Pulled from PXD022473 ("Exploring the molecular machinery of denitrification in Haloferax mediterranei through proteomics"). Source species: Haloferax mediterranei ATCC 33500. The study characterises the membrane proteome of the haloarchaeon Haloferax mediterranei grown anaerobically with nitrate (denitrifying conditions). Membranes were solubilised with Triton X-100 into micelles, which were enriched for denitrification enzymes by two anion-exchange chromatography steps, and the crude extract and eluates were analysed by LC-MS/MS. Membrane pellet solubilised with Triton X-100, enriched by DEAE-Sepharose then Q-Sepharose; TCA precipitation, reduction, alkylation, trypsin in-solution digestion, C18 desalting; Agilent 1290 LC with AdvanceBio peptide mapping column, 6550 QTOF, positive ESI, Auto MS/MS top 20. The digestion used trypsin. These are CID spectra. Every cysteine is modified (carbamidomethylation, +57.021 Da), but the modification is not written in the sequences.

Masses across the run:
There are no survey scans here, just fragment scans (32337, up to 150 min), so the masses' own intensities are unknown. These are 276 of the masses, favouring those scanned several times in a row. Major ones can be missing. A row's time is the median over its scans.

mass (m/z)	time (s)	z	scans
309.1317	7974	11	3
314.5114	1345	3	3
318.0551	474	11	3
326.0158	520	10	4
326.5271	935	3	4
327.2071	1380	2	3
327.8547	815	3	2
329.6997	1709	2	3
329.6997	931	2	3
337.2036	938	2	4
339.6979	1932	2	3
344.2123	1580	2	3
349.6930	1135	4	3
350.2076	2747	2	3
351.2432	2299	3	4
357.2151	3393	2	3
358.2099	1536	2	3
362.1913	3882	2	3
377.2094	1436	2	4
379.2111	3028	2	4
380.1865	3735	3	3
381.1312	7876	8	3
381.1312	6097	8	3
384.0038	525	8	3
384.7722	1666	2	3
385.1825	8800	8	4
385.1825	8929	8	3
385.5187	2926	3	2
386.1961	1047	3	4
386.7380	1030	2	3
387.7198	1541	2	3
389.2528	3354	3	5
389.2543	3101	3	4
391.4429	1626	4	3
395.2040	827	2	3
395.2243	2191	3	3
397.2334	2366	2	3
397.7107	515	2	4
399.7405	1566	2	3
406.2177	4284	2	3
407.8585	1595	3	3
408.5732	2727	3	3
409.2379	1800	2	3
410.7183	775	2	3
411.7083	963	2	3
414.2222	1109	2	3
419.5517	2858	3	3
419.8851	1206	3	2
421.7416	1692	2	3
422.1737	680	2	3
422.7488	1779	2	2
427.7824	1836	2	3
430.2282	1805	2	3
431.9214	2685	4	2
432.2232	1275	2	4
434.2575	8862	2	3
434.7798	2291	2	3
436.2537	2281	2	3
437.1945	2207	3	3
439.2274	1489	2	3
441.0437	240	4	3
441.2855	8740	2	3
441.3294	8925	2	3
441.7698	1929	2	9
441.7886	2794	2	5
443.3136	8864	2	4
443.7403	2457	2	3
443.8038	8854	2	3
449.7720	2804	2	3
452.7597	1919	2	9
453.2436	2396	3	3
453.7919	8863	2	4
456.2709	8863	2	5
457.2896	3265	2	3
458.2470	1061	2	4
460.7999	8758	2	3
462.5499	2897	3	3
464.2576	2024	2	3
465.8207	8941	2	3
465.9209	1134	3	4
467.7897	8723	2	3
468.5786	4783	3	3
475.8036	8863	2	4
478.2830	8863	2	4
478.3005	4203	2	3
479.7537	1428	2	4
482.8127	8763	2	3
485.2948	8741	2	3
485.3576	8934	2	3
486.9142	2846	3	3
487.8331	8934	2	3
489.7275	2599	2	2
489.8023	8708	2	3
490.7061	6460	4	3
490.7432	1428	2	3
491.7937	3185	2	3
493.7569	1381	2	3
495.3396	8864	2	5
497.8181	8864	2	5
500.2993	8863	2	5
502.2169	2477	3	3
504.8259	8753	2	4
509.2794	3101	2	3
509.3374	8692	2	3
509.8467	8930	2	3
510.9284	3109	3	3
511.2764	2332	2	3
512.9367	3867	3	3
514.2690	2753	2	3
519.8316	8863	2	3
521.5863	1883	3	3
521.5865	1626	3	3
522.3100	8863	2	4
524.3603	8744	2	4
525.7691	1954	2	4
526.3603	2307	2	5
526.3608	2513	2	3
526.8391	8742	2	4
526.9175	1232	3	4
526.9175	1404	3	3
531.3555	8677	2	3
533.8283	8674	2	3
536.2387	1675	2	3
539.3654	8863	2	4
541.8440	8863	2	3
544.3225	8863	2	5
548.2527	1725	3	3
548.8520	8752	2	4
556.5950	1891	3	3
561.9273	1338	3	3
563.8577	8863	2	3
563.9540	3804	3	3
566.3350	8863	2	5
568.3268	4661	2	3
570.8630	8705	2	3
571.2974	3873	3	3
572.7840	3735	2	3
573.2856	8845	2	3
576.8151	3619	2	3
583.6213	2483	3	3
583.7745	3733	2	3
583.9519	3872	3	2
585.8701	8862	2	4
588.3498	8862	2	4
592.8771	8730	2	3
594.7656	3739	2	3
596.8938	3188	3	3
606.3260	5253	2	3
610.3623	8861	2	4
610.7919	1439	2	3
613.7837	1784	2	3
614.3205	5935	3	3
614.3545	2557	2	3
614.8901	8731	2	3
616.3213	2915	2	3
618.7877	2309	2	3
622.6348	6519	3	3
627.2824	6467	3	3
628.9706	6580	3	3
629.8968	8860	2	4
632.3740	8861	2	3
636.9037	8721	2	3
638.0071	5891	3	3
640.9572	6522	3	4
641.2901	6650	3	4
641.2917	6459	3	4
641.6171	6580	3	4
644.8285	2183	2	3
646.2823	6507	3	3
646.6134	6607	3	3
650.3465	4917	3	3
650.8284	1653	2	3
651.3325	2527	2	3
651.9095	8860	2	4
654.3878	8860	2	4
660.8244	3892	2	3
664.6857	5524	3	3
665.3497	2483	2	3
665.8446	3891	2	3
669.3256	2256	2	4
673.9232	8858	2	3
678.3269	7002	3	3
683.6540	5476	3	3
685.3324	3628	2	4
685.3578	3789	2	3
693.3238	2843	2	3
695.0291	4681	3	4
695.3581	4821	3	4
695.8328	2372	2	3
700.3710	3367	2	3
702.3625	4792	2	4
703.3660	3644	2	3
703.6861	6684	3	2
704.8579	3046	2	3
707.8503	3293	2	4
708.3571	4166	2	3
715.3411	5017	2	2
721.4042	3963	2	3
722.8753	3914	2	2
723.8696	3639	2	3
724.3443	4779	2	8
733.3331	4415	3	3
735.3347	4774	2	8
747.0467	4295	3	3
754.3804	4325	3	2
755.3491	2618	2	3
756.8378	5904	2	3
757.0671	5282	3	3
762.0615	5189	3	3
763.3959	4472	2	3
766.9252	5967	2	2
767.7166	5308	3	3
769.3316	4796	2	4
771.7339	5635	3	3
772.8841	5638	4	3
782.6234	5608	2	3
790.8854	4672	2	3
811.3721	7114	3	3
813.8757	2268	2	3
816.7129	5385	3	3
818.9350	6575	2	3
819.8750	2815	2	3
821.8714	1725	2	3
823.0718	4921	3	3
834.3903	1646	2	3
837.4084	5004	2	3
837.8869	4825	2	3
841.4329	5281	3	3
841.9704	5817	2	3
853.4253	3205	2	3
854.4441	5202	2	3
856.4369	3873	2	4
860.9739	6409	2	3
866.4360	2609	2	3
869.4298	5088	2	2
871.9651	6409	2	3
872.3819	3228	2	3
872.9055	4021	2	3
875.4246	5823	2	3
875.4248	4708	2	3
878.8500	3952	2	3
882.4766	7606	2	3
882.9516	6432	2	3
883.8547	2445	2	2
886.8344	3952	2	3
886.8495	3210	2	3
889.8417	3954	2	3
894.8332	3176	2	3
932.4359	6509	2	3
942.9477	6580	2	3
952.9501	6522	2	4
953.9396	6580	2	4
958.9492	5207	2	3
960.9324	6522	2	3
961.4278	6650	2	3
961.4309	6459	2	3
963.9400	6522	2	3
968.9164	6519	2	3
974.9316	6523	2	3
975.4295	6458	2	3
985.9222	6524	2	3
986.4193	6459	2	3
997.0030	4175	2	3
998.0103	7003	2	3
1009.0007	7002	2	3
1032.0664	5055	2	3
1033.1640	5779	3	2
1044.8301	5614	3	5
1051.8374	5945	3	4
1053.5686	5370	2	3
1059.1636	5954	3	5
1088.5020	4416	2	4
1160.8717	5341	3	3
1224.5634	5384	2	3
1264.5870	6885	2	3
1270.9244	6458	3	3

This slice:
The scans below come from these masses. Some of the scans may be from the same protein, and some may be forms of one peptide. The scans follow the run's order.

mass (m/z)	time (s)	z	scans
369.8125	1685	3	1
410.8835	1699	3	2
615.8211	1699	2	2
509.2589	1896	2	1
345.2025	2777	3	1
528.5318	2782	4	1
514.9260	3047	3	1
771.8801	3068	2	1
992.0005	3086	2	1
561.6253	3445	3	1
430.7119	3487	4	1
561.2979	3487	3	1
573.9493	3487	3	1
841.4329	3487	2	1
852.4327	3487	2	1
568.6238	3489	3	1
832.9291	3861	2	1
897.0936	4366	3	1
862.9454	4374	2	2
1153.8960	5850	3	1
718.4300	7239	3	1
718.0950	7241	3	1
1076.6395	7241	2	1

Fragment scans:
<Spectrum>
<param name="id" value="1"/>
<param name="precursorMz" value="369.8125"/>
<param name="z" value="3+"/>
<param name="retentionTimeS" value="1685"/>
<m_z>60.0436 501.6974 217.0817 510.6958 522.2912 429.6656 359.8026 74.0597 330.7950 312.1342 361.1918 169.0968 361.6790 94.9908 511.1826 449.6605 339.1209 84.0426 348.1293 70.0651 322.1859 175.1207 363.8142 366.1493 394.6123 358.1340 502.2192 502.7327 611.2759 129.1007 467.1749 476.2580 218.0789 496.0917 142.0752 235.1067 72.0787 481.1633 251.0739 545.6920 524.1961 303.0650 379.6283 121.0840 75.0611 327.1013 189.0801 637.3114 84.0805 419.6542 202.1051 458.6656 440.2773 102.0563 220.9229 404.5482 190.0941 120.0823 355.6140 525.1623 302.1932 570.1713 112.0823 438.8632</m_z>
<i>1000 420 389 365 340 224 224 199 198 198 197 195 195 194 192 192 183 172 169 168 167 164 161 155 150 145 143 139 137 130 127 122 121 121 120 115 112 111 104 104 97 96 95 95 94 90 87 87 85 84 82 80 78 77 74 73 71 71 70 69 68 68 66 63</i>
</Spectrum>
Best match: SSGQAMGEFR with a calcium ion in place of two protons (+37.947 Da); the site is not settled (90%)
Source protein: Sec-independent protein translocase protein TatA (tatA, I3R3D3)
Labelled peaks:
- 60.0436: a1
- 84.0426: Imm-Q-NH3
- 120.0823: Imm-F
- 175.1207: y1
- 322.1859: y2
- 339.1209: y5 2+
- 429.6656: y7-H2O 2+
- 458.6656: y8-NH3 2+
- 467.1749: y8 2+
- 510.6958: y9 2+

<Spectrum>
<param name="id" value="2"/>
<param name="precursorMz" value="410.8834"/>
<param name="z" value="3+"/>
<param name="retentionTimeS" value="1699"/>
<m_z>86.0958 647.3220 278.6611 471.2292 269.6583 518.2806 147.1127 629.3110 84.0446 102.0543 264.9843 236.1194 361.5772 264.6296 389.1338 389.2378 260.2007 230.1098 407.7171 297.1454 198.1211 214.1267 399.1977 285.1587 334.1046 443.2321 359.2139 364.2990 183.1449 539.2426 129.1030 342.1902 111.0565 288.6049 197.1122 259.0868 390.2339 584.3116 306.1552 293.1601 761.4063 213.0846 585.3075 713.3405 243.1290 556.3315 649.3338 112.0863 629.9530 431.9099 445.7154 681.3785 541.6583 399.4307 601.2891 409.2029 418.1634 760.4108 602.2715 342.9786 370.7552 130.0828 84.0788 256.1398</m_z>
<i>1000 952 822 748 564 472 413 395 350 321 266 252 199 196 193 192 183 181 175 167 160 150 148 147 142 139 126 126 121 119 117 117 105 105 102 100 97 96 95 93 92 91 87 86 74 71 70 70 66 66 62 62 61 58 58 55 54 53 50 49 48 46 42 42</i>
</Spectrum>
Best match: GRQEIEEELK (99%)
Source protein: Sec-independent protein translocase protein TatA (tatA, I3R3D3)
Labelled peaks:
- 84.0446: Imm-E-H2O
- 86.0958: Imm-L/I
- 102.0543: Imm-E
- 112.0863: Imm-R-NH3
- 129.1030: y1-H2O
- 147.1127: y1
- 214.1267: b2
- 236.1194: b4 2+
- 260.2007: y2
- 342.1902: b3
- 389.2378: y3
- 443.2321: a4
- 471.2292: b4
- 518.2806: y4
- 584.3116: b5
- 629.3110: y5-H2O
- 647.3220: y5
- 760.4108: y6

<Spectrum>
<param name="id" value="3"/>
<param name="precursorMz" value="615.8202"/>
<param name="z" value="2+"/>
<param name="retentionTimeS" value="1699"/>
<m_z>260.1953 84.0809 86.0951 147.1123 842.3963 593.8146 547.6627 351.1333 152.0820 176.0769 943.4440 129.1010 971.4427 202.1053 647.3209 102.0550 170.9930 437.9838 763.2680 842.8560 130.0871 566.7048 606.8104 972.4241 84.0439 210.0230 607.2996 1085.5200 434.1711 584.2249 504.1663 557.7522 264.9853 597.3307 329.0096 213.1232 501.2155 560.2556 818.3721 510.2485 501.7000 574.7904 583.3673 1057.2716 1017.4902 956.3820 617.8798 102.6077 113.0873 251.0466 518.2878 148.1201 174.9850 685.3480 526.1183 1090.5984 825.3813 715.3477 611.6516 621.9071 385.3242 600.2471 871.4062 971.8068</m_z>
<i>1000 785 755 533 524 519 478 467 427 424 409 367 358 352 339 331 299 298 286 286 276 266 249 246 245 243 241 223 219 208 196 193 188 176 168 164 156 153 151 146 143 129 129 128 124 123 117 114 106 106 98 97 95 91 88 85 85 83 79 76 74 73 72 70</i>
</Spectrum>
Same neutral mass as scan 2, at another charge and at about the same time. The peaks in common include scan 2's y1, y2 and y5.
Best match: GRQEIEEELK (99%)
Source protein: Sec-independent protein translocase protein TatA (tatA, I3R3D3)
Labelled peaks:
- 84.0439: Imm-E-H2O
- 84.0809: Imm-K-NH3
- 86.0951: Imm-L/I
- 102.0550: Imm-E
- 129.1010: y1-H2O
- 130.0871: y1-NH3
- 147.1123: y1
- 260.1953: y2
- 501.2155: int(EIEE)
- 606.8104: prec-H2O 2+
- 607.2996: prec-NH3 2+
- 647.3209: y5
- 842.3963: b7
- 943.4440: a8
- 971.4427: b8

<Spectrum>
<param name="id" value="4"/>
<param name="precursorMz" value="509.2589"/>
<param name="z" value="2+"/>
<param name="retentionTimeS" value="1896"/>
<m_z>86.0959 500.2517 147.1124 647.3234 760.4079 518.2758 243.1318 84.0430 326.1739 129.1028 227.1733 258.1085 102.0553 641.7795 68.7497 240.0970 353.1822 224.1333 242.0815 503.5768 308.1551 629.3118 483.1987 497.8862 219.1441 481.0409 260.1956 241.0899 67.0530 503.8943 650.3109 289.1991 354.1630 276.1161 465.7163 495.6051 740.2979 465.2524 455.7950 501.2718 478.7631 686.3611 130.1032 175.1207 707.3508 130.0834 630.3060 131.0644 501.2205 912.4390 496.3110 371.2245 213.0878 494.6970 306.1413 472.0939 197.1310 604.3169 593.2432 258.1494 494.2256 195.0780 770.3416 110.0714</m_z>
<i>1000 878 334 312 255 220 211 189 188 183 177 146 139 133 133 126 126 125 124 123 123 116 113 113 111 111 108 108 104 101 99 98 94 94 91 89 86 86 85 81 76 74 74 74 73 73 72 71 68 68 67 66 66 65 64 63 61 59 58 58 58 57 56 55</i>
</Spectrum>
Relative to scan 3, the neutral mass is about 213.12 Da lighter. Shared peaks include that scan's y1, y2 and y5.
Best match: QEIEEELK (99%)
Source protein: Sec-independent protein translocase protein TatA (tatA, I3R3D3)
Labelled peaks:
- 84.0430: Imm-E-H2O
- 86.0959: Imm-L/I
- 102.0553: Imm-E
- 129.1028: y1-H2O
- 147.1124: y1
- 240.0970: b2-H2O
- 243.1318: int(EI)
- 258.1085: b2
- 260.1956: y2
- 353.1822: b3-H2O
- 354.1630: b3-NH3
- 371.2245: y3-H2O
- 500.2517: prec-H2O 2+
- 501.2205: int(EIEE)
- 518.2758: y4
- 629.3118: y5-H2O
- 647.3234: y5
- 740.2979: b6-H2O
- 760.4079: y6

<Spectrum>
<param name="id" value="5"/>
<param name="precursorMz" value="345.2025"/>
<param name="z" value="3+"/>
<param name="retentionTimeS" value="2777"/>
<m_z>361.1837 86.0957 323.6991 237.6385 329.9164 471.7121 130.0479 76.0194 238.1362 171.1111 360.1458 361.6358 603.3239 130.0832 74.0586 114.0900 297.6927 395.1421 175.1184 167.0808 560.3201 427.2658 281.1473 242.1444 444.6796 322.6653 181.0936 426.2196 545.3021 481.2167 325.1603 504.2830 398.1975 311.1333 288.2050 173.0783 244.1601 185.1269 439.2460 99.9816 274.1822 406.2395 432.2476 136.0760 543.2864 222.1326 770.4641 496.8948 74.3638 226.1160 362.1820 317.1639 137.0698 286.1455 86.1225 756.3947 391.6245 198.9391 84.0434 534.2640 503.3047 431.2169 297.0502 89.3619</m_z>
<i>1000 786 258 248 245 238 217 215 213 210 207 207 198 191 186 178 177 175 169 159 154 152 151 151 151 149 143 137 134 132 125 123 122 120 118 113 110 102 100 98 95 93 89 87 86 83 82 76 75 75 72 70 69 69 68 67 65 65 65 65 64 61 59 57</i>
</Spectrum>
Best match: unknown

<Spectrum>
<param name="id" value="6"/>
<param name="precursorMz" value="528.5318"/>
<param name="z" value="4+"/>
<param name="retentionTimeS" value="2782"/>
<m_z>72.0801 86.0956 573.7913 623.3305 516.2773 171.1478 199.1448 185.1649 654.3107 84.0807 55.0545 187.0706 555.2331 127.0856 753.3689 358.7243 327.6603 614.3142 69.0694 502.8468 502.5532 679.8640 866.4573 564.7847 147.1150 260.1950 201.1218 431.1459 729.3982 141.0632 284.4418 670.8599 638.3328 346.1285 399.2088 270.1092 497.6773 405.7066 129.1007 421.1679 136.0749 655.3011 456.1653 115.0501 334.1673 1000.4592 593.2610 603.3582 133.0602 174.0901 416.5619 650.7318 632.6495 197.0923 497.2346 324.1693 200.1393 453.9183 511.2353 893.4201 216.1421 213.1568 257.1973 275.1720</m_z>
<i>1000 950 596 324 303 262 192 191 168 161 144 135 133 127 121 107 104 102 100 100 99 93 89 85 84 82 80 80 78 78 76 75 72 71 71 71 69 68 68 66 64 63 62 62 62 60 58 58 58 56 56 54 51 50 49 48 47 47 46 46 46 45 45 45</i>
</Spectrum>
Best match: VVGPDGEVIVN[Deamidated]GEEIRDGKK (90%)
Source protein: Cytochrome B (norB, I3R6L7)
Labelled peaks:
- 72.0801: Imm-V
- 84.0807: Imm-K-NH3
- 86.0956: Imm-L/I
- 129.1007: y1-H2O
- 147.1150: y1
- 171.1478: a2
- 187.0706: int(GE)
- 199.1448: b2
- 257.1973: y2-H2O
- 270.1092: int(GPD)
- 358.7243: y6 2+
- 516.2773: y9 2+
- 564.7847: y10-H2O 2+
- 573.7913: y10 2+
- 603.3582: y5
- 614.3142: y11-H2O 2+
- 623.3305: y11 2+
- 638.3328: y18 3+
- 654.3107: b7
- 670.8599: y12-H2O 2+
- 679.8640: y12 2+
- 729.3982: y13 2+
- 753.3689: b8
- 866.4573: b9

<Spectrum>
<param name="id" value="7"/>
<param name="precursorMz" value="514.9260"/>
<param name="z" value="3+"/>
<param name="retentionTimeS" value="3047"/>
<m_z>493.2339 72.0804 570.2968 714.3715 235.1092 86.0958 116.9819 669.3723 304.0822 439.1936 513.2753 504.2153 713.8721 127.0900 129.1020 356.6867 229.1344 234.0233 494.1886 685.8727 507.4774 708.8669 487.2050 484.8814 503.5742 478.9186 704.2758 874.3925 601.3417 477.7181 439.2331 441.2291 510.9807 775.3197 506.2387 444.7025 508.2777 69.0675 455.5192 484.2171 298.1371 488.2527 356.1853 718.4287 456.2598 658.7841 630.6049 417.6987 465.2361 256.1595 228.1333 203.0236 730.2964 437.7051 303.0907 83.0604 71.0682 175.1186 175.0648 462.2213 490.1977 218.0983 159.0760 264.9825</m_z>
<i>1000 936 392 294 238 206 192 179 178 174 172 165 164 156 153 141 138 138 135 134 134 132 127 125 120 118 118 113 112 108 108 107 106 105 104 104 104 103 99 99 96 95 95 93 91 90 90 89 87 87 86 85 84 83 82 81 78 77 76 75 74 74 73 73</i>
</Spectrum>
Best match: FDPTDGAAVVGGPPSR (90%)
Source protein: Putative respiratory nitrate reductase subunit Rieske (narB, I3R9N2)
Labelled peaks:
- 72.0804: Imm-V
- 175.1186: y1
- 235.1092: a2
- 439.2331: y4-NH3
- 456.2598: y4
- 513.2753: y5
- 570.2968: y6
- 669.3723: y7
- 704.2758: b7
- 775.3197: b8
- 874.3925: b9

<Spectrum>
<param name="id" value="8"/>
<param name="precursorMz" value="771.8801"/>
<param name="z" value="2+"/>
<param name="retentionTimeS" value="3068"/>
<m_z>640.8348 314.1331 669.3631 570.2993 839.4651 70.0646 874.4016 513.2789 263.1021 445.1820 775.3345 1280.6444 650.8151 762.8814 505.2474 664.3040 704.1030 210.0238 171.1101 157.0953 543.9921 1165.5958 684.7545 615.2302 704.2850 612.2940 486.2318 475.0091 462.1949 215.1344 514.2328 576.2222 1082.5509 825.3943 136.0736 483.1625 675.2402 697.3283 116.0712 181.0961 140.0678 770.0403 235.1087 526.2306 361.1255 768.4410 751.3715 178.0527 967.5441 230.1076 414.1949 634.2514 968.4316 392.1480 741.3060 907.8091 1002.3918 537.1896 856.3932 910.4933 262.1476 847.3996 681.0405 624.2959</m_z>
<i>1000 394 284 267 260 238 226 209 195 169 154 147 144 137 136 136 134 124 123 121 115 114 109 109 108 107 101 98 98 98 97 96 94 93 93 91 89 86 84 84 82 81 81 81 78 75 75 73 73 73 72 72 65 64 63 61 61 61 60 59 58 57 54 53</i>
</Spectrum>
The same neutral mass as scan 7, at another charge and at about the same time. The peaks in common include scan 7's b7, b8, b9, y5, y6 and y7.
Best match: FDPTDGAAVVGGPPSR (99%)
Source protein: Putative respiratory nitrate reductase subunit Rieske (narB, I3R9N2)
Labelled peaks:
- 70.0646: Imm-P
- 157.0953: int(VG)
- 235.1087: a2
- 262.1476: y2
- 263.1021: b2
- 314.1331: int(DPT)
- 513.2789: y5
- 570.2993: y6
- 576.2222: b5
- 615.2302: b6-H2O
- 640.8348: y14 2+
- 669.3631: y7
- 704.2850: b7
- 762.8814: prec-H2O 2+
- 768.4410: y8
- 775.3345: b8
- 839.4651: y9
- 856.3932: b9-H2O
- 874.4016: b9
- 910.4933: y10
- 967.5441: y11
- 1082.5509: y12
- 1165.5958: y13-H2O
- 1280.6444: y14

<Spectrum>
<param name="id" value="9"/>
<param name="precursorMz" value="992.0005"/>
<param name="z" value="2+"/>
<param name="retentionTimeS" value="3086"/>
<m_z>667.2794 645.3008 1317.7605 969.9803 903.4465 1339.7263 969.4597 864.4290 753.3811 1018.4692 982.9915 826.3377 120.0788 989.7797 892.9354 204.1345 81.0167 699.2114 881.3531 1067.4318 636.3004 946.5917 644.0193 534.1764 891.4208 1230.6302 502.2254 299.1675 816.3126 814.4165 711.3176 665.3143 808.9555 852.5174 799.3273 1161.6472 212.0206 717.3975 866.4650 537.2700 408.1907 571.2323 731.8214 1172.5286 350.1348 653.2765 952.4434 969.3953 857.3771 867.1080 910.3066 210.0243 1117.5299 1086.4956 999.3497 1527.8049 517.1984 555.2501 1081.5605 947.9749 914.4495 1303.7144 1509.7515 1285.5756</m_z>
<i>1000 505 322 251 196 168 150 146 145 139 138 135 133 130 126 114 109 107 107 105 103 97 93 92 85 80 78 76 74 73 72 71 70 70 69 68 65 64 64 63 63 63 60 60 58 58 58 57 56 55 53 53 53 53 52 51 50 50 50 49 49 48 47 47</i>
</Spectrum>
Best match: VVGPDGEVIVN[Deamidated]GEEIRDGK (90%)
Source protein: Cytochrome B (norB, I3R6L7)
Labelled peaks:
- 204.1345: y2
- 636.3004: b7-H2O
- 717.3975: y6
- 753.3811: b8
- 864.4290: y16 2+
- 866.4650: b9
- 892.9354: y17 2+
- 903.4465: y8
- 982.9915: prec-H2O 2+
- 1018.4692: y9
- 1117.5299: y10
- 1230.6302: y11

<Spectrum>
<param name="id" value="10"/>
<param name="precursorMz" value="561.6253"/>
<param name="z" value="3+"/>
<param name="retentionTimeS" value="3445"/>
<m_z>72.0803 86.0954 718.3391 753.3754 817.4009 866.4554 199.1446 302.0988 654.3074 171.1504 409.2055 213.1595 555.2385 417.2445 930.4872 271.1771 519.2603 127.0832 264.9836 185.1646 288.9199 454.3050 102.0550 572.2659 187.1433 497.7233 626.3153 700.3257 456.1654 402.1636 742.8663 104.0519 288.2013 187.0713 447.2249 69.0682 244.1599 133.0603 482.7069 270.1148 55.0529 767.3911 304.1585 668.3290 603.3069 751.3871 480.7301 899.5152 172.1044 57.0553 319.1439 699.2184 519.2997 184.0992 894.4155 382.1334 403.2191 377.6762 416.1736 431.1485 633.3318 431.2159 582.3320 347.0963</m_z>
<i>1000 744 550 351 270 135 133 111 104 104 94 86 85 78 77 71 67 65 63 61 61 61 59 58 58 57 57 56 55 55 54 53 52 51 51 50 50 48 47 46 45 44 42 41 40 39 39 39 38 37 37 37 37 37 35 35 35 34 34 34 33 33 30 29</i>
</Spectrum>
Relative to scan 9, the neutral mass is about 300.13 Da lighter. Shared peaks include scan 9's b8 and b9. Moved by the same mass, divided by the ion's charge: scan 9's y8 to 603.3069 (y5 here), y9 to 718.3391 (y6 here), y10 to 817.4009 (y7 here), y11 to 930.4872 (y8 here), y17 2+ to 742.8663 (y14 2+ here).
Best match: VVGPDGEVIVN[Deamidated]GEEIR (99%)
Source protein: Cytochrome B (norB, I3R6L7)
Labelled peaks:
- 72.0803: Imm-V
- 86.0954: Imm-L/I
- 102.0550: Imm-E
- 171.1504: a2
- 185.1646: int(VI-CO)
- 187.0713: int(GE)
- 199.1446: b2
- 213.1595: int(VI)
- 271.1771: y2-NH3
- 288.2013: y2
- 302.0988: int(DGE)
- 409.2055: y7 2+
- 417.2445: y3
- 603.3069: y5
- 626.3153: a7
- 654.3074: b7
- 700.3257: y6-H2O
- 718.3391: y6
- 742.8663: y14 2+
- 753.3754: b8
- 817.4009: y7
- 866.4554: b9
- 930.4872: y8

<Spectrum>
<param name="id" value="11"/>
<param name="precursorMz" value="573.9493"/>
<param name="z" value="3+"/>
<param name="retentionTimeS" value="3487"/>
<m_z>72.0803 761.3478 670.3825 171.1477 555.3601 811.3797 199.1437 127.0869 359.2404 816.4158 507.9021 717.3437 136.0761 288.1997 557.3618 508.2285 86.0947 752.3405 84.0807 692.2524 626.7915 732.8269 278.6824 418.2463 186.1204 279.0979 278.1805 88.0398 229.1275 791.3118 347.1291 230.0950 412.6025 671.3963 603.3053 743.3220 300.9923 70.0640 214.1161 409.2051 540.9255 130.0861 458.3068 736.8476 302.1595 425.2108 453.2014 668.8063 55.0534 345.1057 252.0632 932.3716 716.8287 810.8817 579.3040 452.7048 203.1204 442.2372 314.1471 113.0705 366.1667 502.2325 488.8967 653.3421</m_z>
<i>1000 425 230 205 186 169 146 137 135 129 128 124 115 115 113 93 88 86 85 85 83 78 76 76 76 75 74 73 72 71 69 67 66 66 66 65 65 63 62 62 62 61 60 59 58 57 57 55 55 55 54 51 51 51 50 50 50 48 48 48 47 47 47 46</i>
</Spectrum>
Against scan 10, the neutral mass is about 36.97 Da heavier. Recurring here: that scan's b2, y2 and y5. Moved by the same mass, divided by the ion's charge: scan 10's y14 2+ to 761.3478.
Best match: VVGPDGEVIVNGEEIR and a potassium ion in place of a proton (+37.956 Da), position not fixed by the fragments (90%)
Source protein: Cytochrome B (norB, I3R6L7)
Labelled peaks:
- 70.0640: Imm-P
- 72.0803: Imm-V
- 86.0947: Imm-L/I
- 88.0398: Imm-D
- 171.1477: a2
- 186.1204: int(VN-CO)
- 199.1437: b2
- 214.1161: int(VN)
- 288.1997: y2
- 302.1595: y5 2+
- 507.9021: y14 3+
- 540.9255: y15 3+
- 603.3053: y5
- 626.7915: y11 2+
- 692.2524: b7
- 717.3437: y6
- 732.8269: y13 2+
- 752.3405: y14-H2O 2+
- 761.3478: y14 2+
- 810.8817: y15 2+
- 816.4158: y7

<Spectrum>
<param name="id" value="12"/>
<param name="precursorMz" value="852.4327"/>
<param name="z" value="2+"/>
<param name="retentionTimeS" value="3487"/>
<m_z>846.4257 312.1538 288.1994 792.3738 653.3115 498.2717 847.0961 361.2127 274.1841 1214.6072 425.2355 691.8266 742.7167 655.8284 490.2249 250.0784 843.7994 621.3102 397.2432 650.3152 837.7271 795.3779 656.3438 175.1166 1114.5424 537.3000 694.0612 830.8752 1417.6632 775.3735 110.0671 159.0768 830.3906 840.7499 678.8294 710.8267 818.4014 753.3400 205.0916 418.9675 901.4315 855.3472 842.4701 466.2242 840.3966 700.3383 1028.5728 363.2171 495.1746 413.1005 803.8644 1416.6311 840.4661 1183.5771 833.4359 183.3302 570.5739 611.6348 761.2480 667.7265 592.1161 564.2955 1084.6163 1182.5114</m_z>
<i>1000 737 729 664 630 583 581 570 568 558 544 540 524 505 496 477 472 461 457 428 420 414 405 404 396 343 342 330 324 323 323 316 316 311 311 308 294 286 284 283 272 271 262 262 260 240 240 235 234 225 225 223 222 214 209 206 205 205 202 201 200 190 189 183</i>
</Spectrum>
Best match: VVGPDGEVIVNGEEIR with a sodium ion in place of a proton (+21.982 Da); the site is not settled (40%)
Source protein: Cytochrome B (norB, I3R6L7), if the peptide is right
Labelled peaks:
- 175.1166: y1
- 288.1994: y2
- 490.2249: b5
- 700.3383: y6-NH3
- 775.3735: b8
- 1028.5728: y9

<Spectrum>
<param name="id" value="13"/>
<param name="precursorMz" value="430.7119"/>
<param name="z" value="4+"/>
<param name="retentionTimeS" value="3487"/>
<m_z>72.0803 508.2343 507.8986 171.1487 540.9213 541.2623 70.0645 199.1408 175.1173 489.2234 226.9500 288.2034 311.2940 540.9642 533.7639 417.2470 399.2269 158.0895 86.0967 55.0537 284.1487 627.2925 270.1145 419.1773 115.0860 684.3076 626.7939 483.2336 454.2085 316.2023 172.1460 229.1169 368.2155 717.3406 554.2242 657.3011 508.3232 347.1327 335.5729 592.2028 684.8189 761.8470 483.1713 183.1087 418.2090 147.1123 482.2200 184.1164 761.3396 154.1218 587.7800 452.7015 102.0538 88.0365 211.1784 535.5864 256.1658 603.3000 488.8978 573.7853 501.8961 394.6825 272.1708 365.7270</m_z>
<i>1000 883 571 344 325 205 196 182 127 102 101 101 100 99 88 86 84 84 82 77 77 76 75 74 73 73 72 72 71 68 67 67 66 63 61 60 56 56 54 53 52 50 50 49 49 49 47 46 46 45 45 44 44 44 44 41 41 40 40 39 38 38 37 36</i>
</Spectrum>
Same neutral mass as scan 11, at another charge and at about the same time. A modification may sit on another residue here, which would move the fragments between the two sites. Shared peaks include that scan's b2, y2, y5, y6, y11 2+ and y14 2+.
Best match: VVGPDGEVIVNGEEIR, carrying a calcium ion in place of two protons (+37.947 Da) at an undetermined site (90%)
Source protein: Cytochrome B (norB, I3R6L7)
Labelled peaks:
- 70.0645: Imm-P
- 72.0803: Imm-V
- 86.0967: Imm-L/I
- 102.0538: Imm-E
- 158.0895: y1-NH3
- 171.1487: a2
- 175.1173: y1
- 199.1408: b2
- 256.1658: b3
- 288.2034: y2
- 399.2269: y3-H2O
- 417.2470: y3
- 603.3000: y5
- 626.7939: y11 2+
- 627.2925: y11 2+ isotope
- 684.3076: y12 2+
- 717.3406: y6
- 761.3396: y14 2+
- 761.8470: y14 2+ isotope

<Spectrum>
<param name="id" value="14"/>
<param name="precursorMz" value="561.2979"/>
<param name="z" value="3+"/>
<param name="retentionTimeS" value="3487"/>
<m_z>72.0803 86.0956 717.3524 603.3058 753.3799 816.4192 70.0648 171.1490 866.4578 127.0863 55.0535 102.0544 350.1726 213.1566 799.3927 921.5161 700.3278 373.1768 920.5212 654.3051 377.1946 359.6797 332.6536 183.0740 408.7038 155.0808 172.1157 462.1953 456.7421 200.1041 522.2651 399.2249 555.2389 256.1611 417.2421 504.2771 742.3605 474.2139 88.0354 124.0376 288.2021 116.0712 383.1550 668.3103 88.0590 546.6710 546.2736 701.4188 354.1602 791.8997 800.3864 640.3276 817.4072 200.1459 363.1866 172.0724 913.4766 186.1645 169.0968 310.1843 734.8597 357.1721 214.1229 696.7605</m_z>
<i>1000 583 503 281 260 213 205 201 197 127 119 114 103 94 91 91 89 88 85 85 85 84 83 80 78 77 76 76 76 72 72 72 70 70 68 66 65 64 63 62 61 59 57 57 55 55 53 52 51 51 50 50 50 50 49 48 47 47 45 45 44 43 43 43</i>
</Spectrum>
Relative to scan 10, the neutral mass is about 0.98 Da lighter. Shared peaks include scan 10's b7, b8, b9, y2, y3 and y5. Moved by the same mass, divided by the ion's charge: scan 10's y6 to 717.3524, y7 to 816.4192, y7 2+ to 408.7038, y14 2+ to 742.3605.
Best match: VVGPDGEVIVNGEEIR (99%)
Source protein: Cytochrome B (norB, I3R6L7)
Labelled peaks:
- 70.0648: Imm-P
- 72.0803: Imm-V
- 86.0956: Imm-L/I
- 102.0544: Imm-E
- 127.0863: int(GP-CO)
- 155.0808: int(GP)
- 171.1490: a2
- 172.0724: int(NG)
- 213.1566: int(VI)
- 256.1611: b3
- 288.2021: y2
- 350.1726: y6-H2O 2+
- 399.2249: y3-H2O
- 408.7038: y7 2+
- 417.2421: y3
- 456.7421: y8-NH3 2+
- 603.3058: y5
- 654.3051: b7
- 700.3278: y6-NH3
- 717.3524: y6
- 742.3605: y14 2+
- 753.3799: b8
- 791.8997: y15 2+
- 799.3927: y7-NH3
- 816.4192: y7
- 866.4578: b9

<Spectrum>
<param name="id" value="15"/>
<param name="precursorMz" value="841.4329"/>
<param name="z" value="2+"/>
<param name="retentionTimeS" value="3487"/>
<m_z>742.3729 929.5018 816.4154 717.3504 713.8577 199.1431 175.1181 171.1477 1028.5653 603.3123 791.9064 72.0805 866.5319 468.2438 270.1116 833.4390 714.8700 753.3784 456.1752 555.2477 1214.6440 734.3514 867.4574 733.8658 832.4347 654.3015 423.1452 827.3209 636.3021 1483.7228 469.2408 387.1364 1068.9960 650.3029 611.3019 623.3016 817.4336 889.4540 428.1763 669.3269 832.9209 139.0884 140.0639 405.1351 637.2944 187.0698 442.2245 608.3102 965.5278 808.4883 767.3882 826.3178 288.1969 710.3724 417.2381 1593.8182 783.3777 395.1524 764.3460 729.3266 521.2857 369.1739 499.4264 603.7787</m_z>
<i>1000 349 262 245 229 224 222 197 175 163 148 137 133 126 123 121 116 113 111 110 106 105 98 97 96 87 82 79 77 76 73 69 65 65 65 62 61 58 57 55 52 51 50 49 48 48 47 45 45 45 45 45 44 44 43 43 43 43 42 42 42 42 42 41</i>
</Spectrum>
Same neutral mass as scan 14, at another charge and at about the same time. Shared peaks include scan 14's b7, b8, y3, y5, y6, y7, y14 2+ and y15 2+.
Best match: VVGPDGEVIVNGEEIR (90%)
Source protein: Cytochrome B (norB, I3R6L7)
Labelled peaks:
- 72.0805: Imm-V
- 171.1477: a2
- 175.1181: y1
- 187.0698: int(GE)
- 199.1431: b2
- 369.1739: int(VGPD)
- 417.2381: y3
- 468.2438: b5
- 603.3123: y5
- 611.3019: int(PDGEVI)
- 636.3021: b7-H2O
- 654.3015: b7
- 713.8577: y13 2+
- 717.3504: y6
- 733.8658: y14-NH3 2+
- 742.3729: y14 2+
- 753.3784: b8
- 791.9064: y15 2+
- 816.4154: y7
- 832.4347: prec-H2O 2+
- 832.9209: prec-NH3 2+
- 929.5018: y8
- 965.5278: b10
- 1028.5653: y9
- 1214.6440: y11
- 1483.7228: y14

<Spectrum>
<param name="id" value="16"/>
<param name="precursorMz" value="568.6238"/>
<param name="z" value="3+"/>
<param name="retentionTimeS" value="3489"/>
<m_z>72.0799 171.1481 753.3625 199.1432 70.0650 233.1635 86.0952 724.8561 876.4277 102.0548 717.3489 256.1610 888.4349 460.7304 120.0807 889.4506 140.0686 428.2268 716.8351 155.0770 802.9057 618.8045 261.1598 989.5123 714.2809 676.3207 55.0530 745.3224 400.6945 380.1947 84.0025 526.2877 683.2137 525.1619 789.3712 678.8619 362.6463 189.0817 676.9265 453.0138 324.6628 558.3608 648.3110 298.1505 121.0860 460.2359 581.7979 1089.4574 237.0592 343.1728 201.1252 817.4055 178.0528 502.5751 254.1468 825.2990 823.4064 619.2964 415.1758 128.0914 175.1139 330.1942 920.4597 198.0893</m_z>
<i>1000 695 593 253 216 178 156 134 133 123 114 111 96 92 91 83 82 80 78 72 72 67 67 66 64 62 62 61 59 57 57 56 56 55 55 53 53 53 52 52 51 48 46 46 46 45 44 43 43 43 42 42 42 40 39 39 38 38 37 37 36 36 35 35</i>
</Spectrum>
Best match: VVGPDGEVIVNGEEIR and a sodium ion in place of a proton (+21.982 Da), position not fixed by the fragments (35%)
Source protein: Cytochrome B (norB, I3R6L7), if the peptide is right
Labelled peaks:
- 70.0650: Imm-P
- 72.0799: Imm-V
- 86.0952: Imm-L/I
- 102.0548: Imm-E
- 171.1481: a2
- 199.1432: b2
- 254.1468: int(VGP)
- 256.1610: b3
- 502.5751: y14 3+
- 581.7979: y10-NH3 2+
- 618.8045: y11 2+
- 676.3207: y12 2+
- 717.3489: y6
- 724.8561: y13 2+
- 753.3625: y14 2+
- 802.9057: y15 2+
- 888.4349: b9

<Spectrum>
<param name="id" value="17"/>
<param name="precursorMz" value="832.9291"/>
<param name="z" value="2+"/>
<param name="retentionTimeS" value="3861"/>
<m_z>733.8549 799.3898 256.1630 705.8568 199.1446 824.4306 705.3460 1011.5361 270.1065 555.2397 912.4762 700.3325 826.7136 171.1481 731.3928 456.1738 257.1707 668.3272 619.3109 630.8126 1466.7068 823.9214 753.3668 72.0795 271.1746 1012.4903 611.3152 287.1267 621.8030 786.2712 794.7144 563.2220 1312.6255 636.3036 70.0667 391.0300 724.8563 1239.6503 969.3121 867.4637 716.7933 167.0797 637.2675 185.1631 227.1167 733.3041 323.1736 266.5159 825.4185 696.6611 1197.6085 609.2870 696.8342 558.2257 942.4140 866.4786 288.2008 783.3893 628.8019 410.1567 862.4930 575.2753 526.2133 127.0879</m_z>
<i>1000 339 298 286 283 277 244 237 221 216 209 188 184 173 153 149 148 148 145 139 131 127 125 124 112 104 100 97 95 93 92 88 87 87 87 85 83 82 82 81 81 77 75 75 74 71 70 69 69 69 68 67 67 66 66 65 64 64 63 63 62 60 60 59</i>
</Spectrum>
Compared with scan 15, this peptide measures about 17.01 Da lighter. Shared peaks include that scan's b2 and b8. Moved by the same mass, divided by the ion's charge: scan 15's y6 to 700.3325, y7 to 799.3898, y8 to 912.4762, y9 to 1011.5361, y13 2+ to 705.3460.
Best match: VVGPDGEVIVN[Ammonia-loss]GEEIR (70%)
Source protein: Cytochrome B (norB, I3R6L7), if the peptide is right
Labelled peaks:
- 70.0667: Imm-P
- 72.0795: Imm-V
- 171.1481: a2
- 199.1446: b2
- 256.1630: b3
- 270.1065: int(GPD)
- 271.1746: y2-NH3
- 288.2008: y2
- 636.3036: b7-H2O
- 696.8342: y13-NH3 2+
- 700.3325: y6
- 705.3460: y13 2+
- 724.8563: y14-H2O 2+
- 733.8549: y14 2+
- 753.3668: b8
- 783.3893: y15 2+
- 799.3898: y7
- 823.9214: prec-H2O 2+
- 912.4762: y8
- 1011.5361: y9
- 1197.6085: y11
- 1312.6255: y12
- 1466.7068: y14

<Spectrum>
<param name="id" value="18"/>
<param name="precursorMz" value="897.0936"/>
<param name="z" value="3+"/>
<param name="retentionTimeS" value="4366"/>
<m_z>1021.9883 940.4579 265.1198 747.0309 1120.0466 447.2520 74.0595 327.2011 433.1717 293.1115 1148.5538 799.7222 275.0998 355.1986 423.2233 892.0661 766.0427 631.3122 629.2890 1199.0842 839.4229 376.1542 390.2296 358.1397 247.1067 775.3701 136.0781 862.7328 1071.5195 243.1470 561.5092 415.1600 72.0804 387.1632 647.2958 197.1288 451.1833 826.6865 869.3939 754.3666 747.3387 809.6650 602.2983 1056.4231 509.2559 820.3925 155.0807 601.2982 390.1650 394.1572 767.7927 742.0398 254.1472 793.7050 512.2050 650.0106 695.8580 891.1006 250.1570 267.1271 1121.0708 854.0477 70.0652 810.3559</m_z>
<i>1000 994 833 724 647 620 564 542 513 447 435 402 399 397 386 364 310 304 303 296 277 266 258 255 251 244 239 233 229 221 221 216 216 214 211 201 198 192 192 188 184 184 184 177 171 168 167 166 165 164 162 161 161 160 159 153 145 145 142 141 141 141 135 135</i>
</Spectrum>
Best match: EYTGPVYSDGIYLVDGDGNRIEEK (90%)
Source protein: Putative respiratory nitrate reductase subunit Rieske (narB, I3R9N2)
Labelled peaks:
- 70.0652: Imm-P
- 72.0804: Imm-V
- 74.0595: y1 2+
- 136.0781: Imm-Y
- 155.0807: int(GP)
- 197.1288: int(PV)
- 254.1472: int(GPV)
- 265.1198: a2
- 275.0998: b2-H2O
- 293.1115: b2
- 355.1986: int(TGPV)
- 376.1542: b3-H2O
- 394.1572: b3
- 423.2233: y7 2+
- 433.1717: b4-H2O
- 451.1833: b4
- 509.2559: y9 2+
- 629.2890: b6-H2O
- 647.2958: b6
- 754.3666: y13 2+
- 766.0427: y21 3+
- 799.7222: y22 3+
- 810.3559: b7
- 839.4229: y15 2+
- 891.1006: prec-H2O 3+
- 940.4579: y17 2+
- 1021.9883: y18 2+
- 1071.5195: y19 2+
- 1120.0466: y20 2+
- 1148.5538: y21 2+
- 1199.0842: y22 2+

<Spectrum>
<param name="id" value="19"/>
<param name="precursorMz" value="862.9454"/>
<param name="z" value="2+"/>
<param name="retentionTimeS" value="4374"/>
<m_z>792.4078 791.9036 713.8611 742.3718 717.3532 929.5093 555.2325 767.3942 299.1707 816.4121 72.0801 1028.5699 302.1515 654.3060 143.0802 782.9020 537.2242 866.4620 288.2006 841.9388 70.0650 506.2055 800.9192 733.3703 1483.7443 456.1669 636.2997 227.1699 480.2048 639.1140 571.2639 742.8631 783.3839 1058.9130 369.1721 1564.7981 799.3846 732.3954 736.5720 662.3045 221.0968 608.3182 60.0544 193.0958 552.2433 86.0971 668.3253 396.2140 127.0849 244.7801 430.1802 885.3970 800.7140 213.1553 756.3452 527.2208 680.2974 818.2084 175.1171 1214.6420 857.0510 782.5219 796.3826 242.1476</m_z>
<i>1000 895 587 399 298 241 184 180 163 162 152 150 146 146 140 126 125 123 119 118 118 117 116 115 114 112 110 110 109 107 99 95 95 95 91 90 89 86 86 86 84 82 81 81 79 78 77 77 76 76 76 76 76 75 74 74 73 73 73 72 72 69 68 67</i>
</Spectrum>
Against scan 14, the neutral mass is about 43.00 Da heavier. Shared peaks include scan 14's y2, y6, y7, y14 2+ and y15 2+. Moved by the same mass: that scan's b3 to 299.1707, b8 to 796.3826.
Best match: [Carbamyl]-VVGPDGEVIVNGEEIR (85%)
Source protein: Cytochrome B (norB, I3R6L7)
Labelled peaks:
- 70.0650: Imm-P
- 72.0801: Imm-V
- 86.0971: Imm-L/I
- 143.0802: b1
- 175.1171: y1
- 242.1476: b2
- 288.2006: y2
- 299.1707: b3
- 713.8611: y13 2+
- 717.3532: y6
- 733.3703: y14-H2O 2+
- 742.3718: y14 2+
- 782.9020: y15-H2O 2+
- 783.3839: y15-NH3 2+
- 791.9036: y15 2+
- 792.4078: y15 2+ isotope
- 796.3826: b8
- 799.3846: y7-NH3
- 816.4121: y7
- 929.5093: y8
- 1028.5699: y9
- 1214.6420: y11
- 1483.7443: y14
- 1564.7981: y15-H2O

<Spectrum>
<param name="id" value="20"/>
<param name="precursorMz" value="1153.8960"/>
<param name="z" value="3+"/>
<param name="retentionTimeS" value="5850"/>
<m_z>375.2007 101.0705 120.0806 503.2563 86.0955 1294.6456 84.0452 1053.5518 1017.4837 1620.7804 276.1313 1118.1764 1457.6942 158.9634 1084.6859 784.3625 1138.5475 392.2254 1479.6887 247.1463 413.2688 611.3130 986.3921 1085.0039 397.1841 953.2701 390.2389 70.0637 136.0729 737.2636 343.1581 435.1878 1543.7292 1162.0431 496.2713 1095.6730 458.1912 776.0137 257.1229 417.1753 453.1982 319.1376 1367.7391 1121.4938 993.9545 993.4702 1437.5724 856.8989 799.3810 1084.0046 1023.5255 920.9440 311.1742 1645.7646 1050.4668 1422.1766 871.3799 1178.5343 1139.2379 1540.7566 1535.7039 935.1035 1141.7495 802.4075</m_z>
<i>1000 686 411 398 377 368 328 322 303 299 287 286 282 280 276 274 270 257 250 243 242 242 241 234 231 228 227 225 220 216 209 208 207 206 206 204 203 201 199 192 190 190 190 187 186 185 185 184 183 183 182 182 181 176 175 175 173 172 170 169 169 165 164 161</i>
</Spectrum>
Best match: VFQQNGLMNHGSILGN[Deamidated]GAYYGVDYTADALELK (40%); else VFQQNGLMN[Deamidated]HGSILGNGAYYGVDYTADALELK (20%); else VFQQN[Deamidated]GLMNHGSILGNGAYYGVDYTADALELK (10%); else VFQQNGLMNHGSILGNGAYYGVDYTADALELK picked at isotope +1 (10%)
Source protein: Cytochrome B (norB, I3R6L7)
Labelled peaks under the best match:
- 84.0452: Imm-E-H2O
- 86.0955: Imm-L/I
- 101.0705: Imm-Q
- 120.0806: Imm-F
- 136.0729: Imm-Y
- 247.1463: b2
- 343.1581: int(LGN[Deamidated]G)
- 375.2007: b3
- 435.1878: int(YGVD)
- 503.2563: b4
- 993.4702: b19-NH3 2+
- 1017.4837: y19 2+
- 1023.5255: y9
- 1138.5475: y10
- 1294.6456: y12
- 1422.1766: y27 2+
- 1457.6942: y13
- 1479.6887: b28 2+
- 1620.7804: y14

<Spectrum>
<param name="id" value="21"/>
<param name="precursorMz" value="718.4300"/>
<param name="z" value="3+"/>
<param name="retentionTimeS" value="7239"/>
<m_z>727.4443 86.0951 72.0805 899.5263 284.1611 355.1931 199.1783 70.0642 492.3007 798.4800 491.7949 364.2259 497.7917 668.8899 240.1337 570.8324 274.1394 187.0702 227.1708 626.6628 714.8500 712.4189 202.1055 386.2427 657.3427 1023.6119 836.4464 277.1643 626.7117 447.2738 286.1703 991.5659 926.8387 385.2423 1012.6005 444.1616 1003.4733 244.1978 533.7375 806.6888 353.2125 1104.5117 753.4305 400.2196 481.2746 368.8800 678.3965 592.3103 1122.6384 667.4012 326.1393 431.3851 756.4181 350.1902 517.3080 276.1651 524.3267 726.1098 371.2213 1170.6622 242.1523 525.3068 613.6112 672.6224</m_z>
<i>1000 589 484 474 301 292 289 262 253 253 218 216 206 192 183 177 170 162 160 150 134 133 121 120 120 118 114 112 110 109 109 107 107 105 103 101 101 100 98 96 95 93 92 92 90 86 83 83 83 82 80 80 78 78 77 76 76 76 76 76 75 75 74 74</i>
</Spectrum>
Best match: LLASVGGLTAVASLTAPLAGLTR picked at isotope +1 (90%)
Source protein: Putative respiratory nitrate reductase subunit Rieske (narB, I3R9N2)
Labelled peaks:
- 70.0642: Imm-P
- 72.0805: Imm-V
- 86.0951: Imm-L/I
- 199.1783: a2
- 227.1708: b2
- 276.1651: y2
- 364.2259: y7 2+
- 385.2423: b4
- 517.3080: y5
- 712.4189: prec-NH3 3+
- 727.4443: y7
- 798.4800: y8
- 899.5263: y9
- 1012.6005: y10
- 1122.6384: b13-H2O
- 1170.6622: y12

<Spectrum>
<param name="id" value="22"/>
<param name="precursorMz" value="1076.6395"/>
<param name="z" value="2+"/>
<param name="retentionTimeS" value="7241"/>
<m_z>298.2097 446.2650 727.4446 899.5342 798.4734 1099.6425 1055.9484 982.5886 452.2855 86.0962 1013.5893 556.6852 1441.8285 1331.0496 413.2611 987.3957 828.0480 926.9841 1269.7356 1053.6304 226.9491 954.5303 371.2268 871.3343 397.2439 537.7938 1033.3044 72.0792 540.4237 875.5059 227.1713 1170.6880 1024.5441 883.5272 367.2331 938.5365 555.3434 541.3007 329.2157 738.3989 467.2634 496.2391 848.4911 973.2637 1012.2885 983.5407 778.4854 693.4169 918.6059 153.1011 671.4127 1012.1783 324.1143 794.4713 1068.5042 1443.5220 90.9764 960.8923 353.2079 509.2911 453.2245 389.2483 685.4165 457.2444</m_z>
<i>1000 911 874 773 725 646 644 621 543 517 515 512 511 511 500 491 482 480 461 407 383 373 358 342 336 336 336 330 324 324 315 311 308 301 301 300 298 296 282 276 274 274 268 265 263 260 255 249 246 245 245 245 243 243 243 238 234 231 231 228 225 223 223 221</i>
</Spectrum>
Best match: LLASVGGLTAVASLTAPLAGLTR (99%)
Source protein: Putative respiratory nitrate reductase subunit Rieske (narB, I3R9N2)
Labelled peaks:
- 72.0792: Imm-V
- 86.0962: Imm-L/I
- 227.1713: b2
- 298.2097: b3
- 367.2331: b4-H2O
- 371.2268: int(LASV)
- 389.2483: y3
- 446.2650: y4
- 452.2855: int(PLAGL)
- 693.4169: b8-H2O
- 727.4446: y7
- 794.4713: b9-H2O
- 798.4734: y8
- 875.5059: y19-H2O 2+
- 883.5272: b10
- 899.5342: y9
- 954.5303: y21-H2O 2+
- 982.5886: b11
- 1053.6304: b12
- 1099.6425: y11
- 1170.6880: y12
- 1269.7356: y13
- 1441.8285: y15

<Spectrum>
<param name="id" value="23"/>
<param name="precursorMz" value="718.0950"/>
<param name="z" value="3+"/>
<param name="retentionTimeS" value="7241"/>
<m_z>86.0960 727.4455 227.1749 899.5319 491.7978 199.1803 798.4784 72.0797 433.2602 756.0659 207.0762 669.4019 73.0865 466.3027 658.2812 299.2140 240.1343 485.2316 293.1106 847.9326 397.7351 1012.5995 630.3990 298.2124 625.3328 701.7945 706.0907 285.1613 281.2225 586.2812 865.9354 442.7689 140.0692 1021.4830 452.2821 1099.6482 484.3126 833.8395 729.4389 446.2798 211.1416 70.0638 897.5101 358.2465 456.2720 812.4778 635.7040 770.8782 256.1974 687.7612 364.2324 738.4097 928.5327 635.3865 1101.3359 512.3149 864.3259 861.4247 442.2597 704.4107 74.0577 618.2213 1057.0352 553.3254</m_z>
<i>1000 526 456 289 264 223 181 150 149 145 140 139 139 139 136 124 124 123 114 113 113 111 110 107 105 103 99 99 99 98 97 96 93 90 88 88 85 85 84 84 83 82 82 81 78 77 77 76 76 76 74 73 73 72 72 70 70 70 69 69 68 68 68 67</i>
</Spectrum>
The same neutral mass as scan 22, at another charge and at about the same time. The peaks in common include that scan's b2, b3, y7, y8, y9 and y11.
Best match: LLASVGGLTAVASLTAPLAGLTR (99%)
Source protein: Putative respiratory nitrate reductase subunit Rieske (narB, I3R9N2)
Labelled peaks:
- 70.0638: Imm-P
- 72.0797: Imm-V
- 86.0960: Imm-L/I
- 199.1803: a2
- 227.1749: b2
- 298.2124: b3
- 364.2324: y7 2+
- 446.2798: y4
- 466.3027: b5-H2O
- 484.3126: b5
- 630.3990: y6
- 635.3865: y13 2+
- 727.4455: y7
- 798.4784: y8
- 812.4778: b9
- 899.5319: y9
- 1012.5995: y10
- 1099.6482: y11

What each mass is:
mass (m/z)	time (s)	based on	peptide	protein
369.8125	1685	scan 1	SSGQAMGEFR and a calcium ion in place of two protons (+37.947 Da), position not fixed by the fragments	tatA
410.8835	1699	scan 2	GRQEIEEELK	tatA
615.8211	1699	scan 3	GRQEIEEELK	tatA
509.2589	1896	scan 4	QEIEEELK	tatA
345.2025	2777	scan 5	unassigned	-
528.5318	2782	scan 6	VVGPDGEVIVN[Deamidated]GEEIRDGKK	norB
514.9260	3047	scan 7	FDPTDGAAVVGGPPSR	narB
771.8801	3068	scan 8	FDPTDGAAVVGGPPSR	narB
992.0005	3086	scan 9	VVGPDGEVIVN[Deamidated]GEEIRDGK	norB
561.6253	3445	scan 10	VVGPDGEVIVN[Deamidated]GEEIR	norB
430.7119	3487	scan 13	VVGPDGEVIVNGEEIR plus a calcium ion in place of two protons (+37.947 Da), site not determined	norB
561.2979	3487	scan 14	VVGPDGEVIVNGEEIR	norB
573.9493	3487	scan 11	VVGPDGEVIVNGEEIR, carrying a potassium ion in place of a proton (+37.956 Da) at an undetermined site	norB
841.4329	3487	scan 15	VVGPDGEVIVNGEEIR	norB
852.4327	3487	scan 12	VVGPDGEVIVNGEEIR plus a sodium ion in place of a proton (+21.982 Da), site not determined (only a guess)	norB, if the peptide is right
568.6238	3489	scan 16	VVGPDGEVIVNGEEIR, carrying a sodium ion in place of a proton (+21.982 Da) at an undetermined site (only a guess)	norB, if the peptide is right
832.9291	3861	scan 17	VVGPDGEVIVN[Ammonia-loss]GEEIR (uncertain)	norB, if the peptide is right
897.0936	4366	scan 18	EYTGPVYSDGIYLVDGDGNRIEEK	narB
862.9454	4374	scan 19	[Carbamyl]-VVGPDGEVIVNGEEIR	norB
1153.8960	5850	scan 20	VFQQNGLMNHGSILGN[Deamidated]GAYYGVDYTADALELK (modification uncertain)	norB
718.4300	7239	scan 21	LLASVGGLTAVASLTAPLAGLTR picked at isotope +1	narB
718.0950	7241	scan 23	LLASVGGLTAVASLTAPLAGLTR	narB
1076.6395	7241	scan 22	LLASVGGLTAVASLTAPLAGLTR	narB

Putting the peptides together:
- Scans 1, 2, 3 and 4: 3 peptides of Sec-independent protein translocase protein TatA (tatA, I3R3D3). These scans cover residues 39-48 and 50-59 of its 95 residues.
- Scans 6, 9, 10, 11, 13, 14, 15, 19 and 20: 4 peptides of Cytochrome B (norB, I3R6L7). These scans cover residues 41-92 of its 761 residues. Scans 12, 16 and 17 may belong here too.
- Scans 7, 8, 18, 21, 22 and 23: 3 peptides of Putative respiratory nitrate reductase subunit Rieske (narB, I3R9N2). These scans cover residues 48-70, 75-98 and 175-190 of its 220 residues.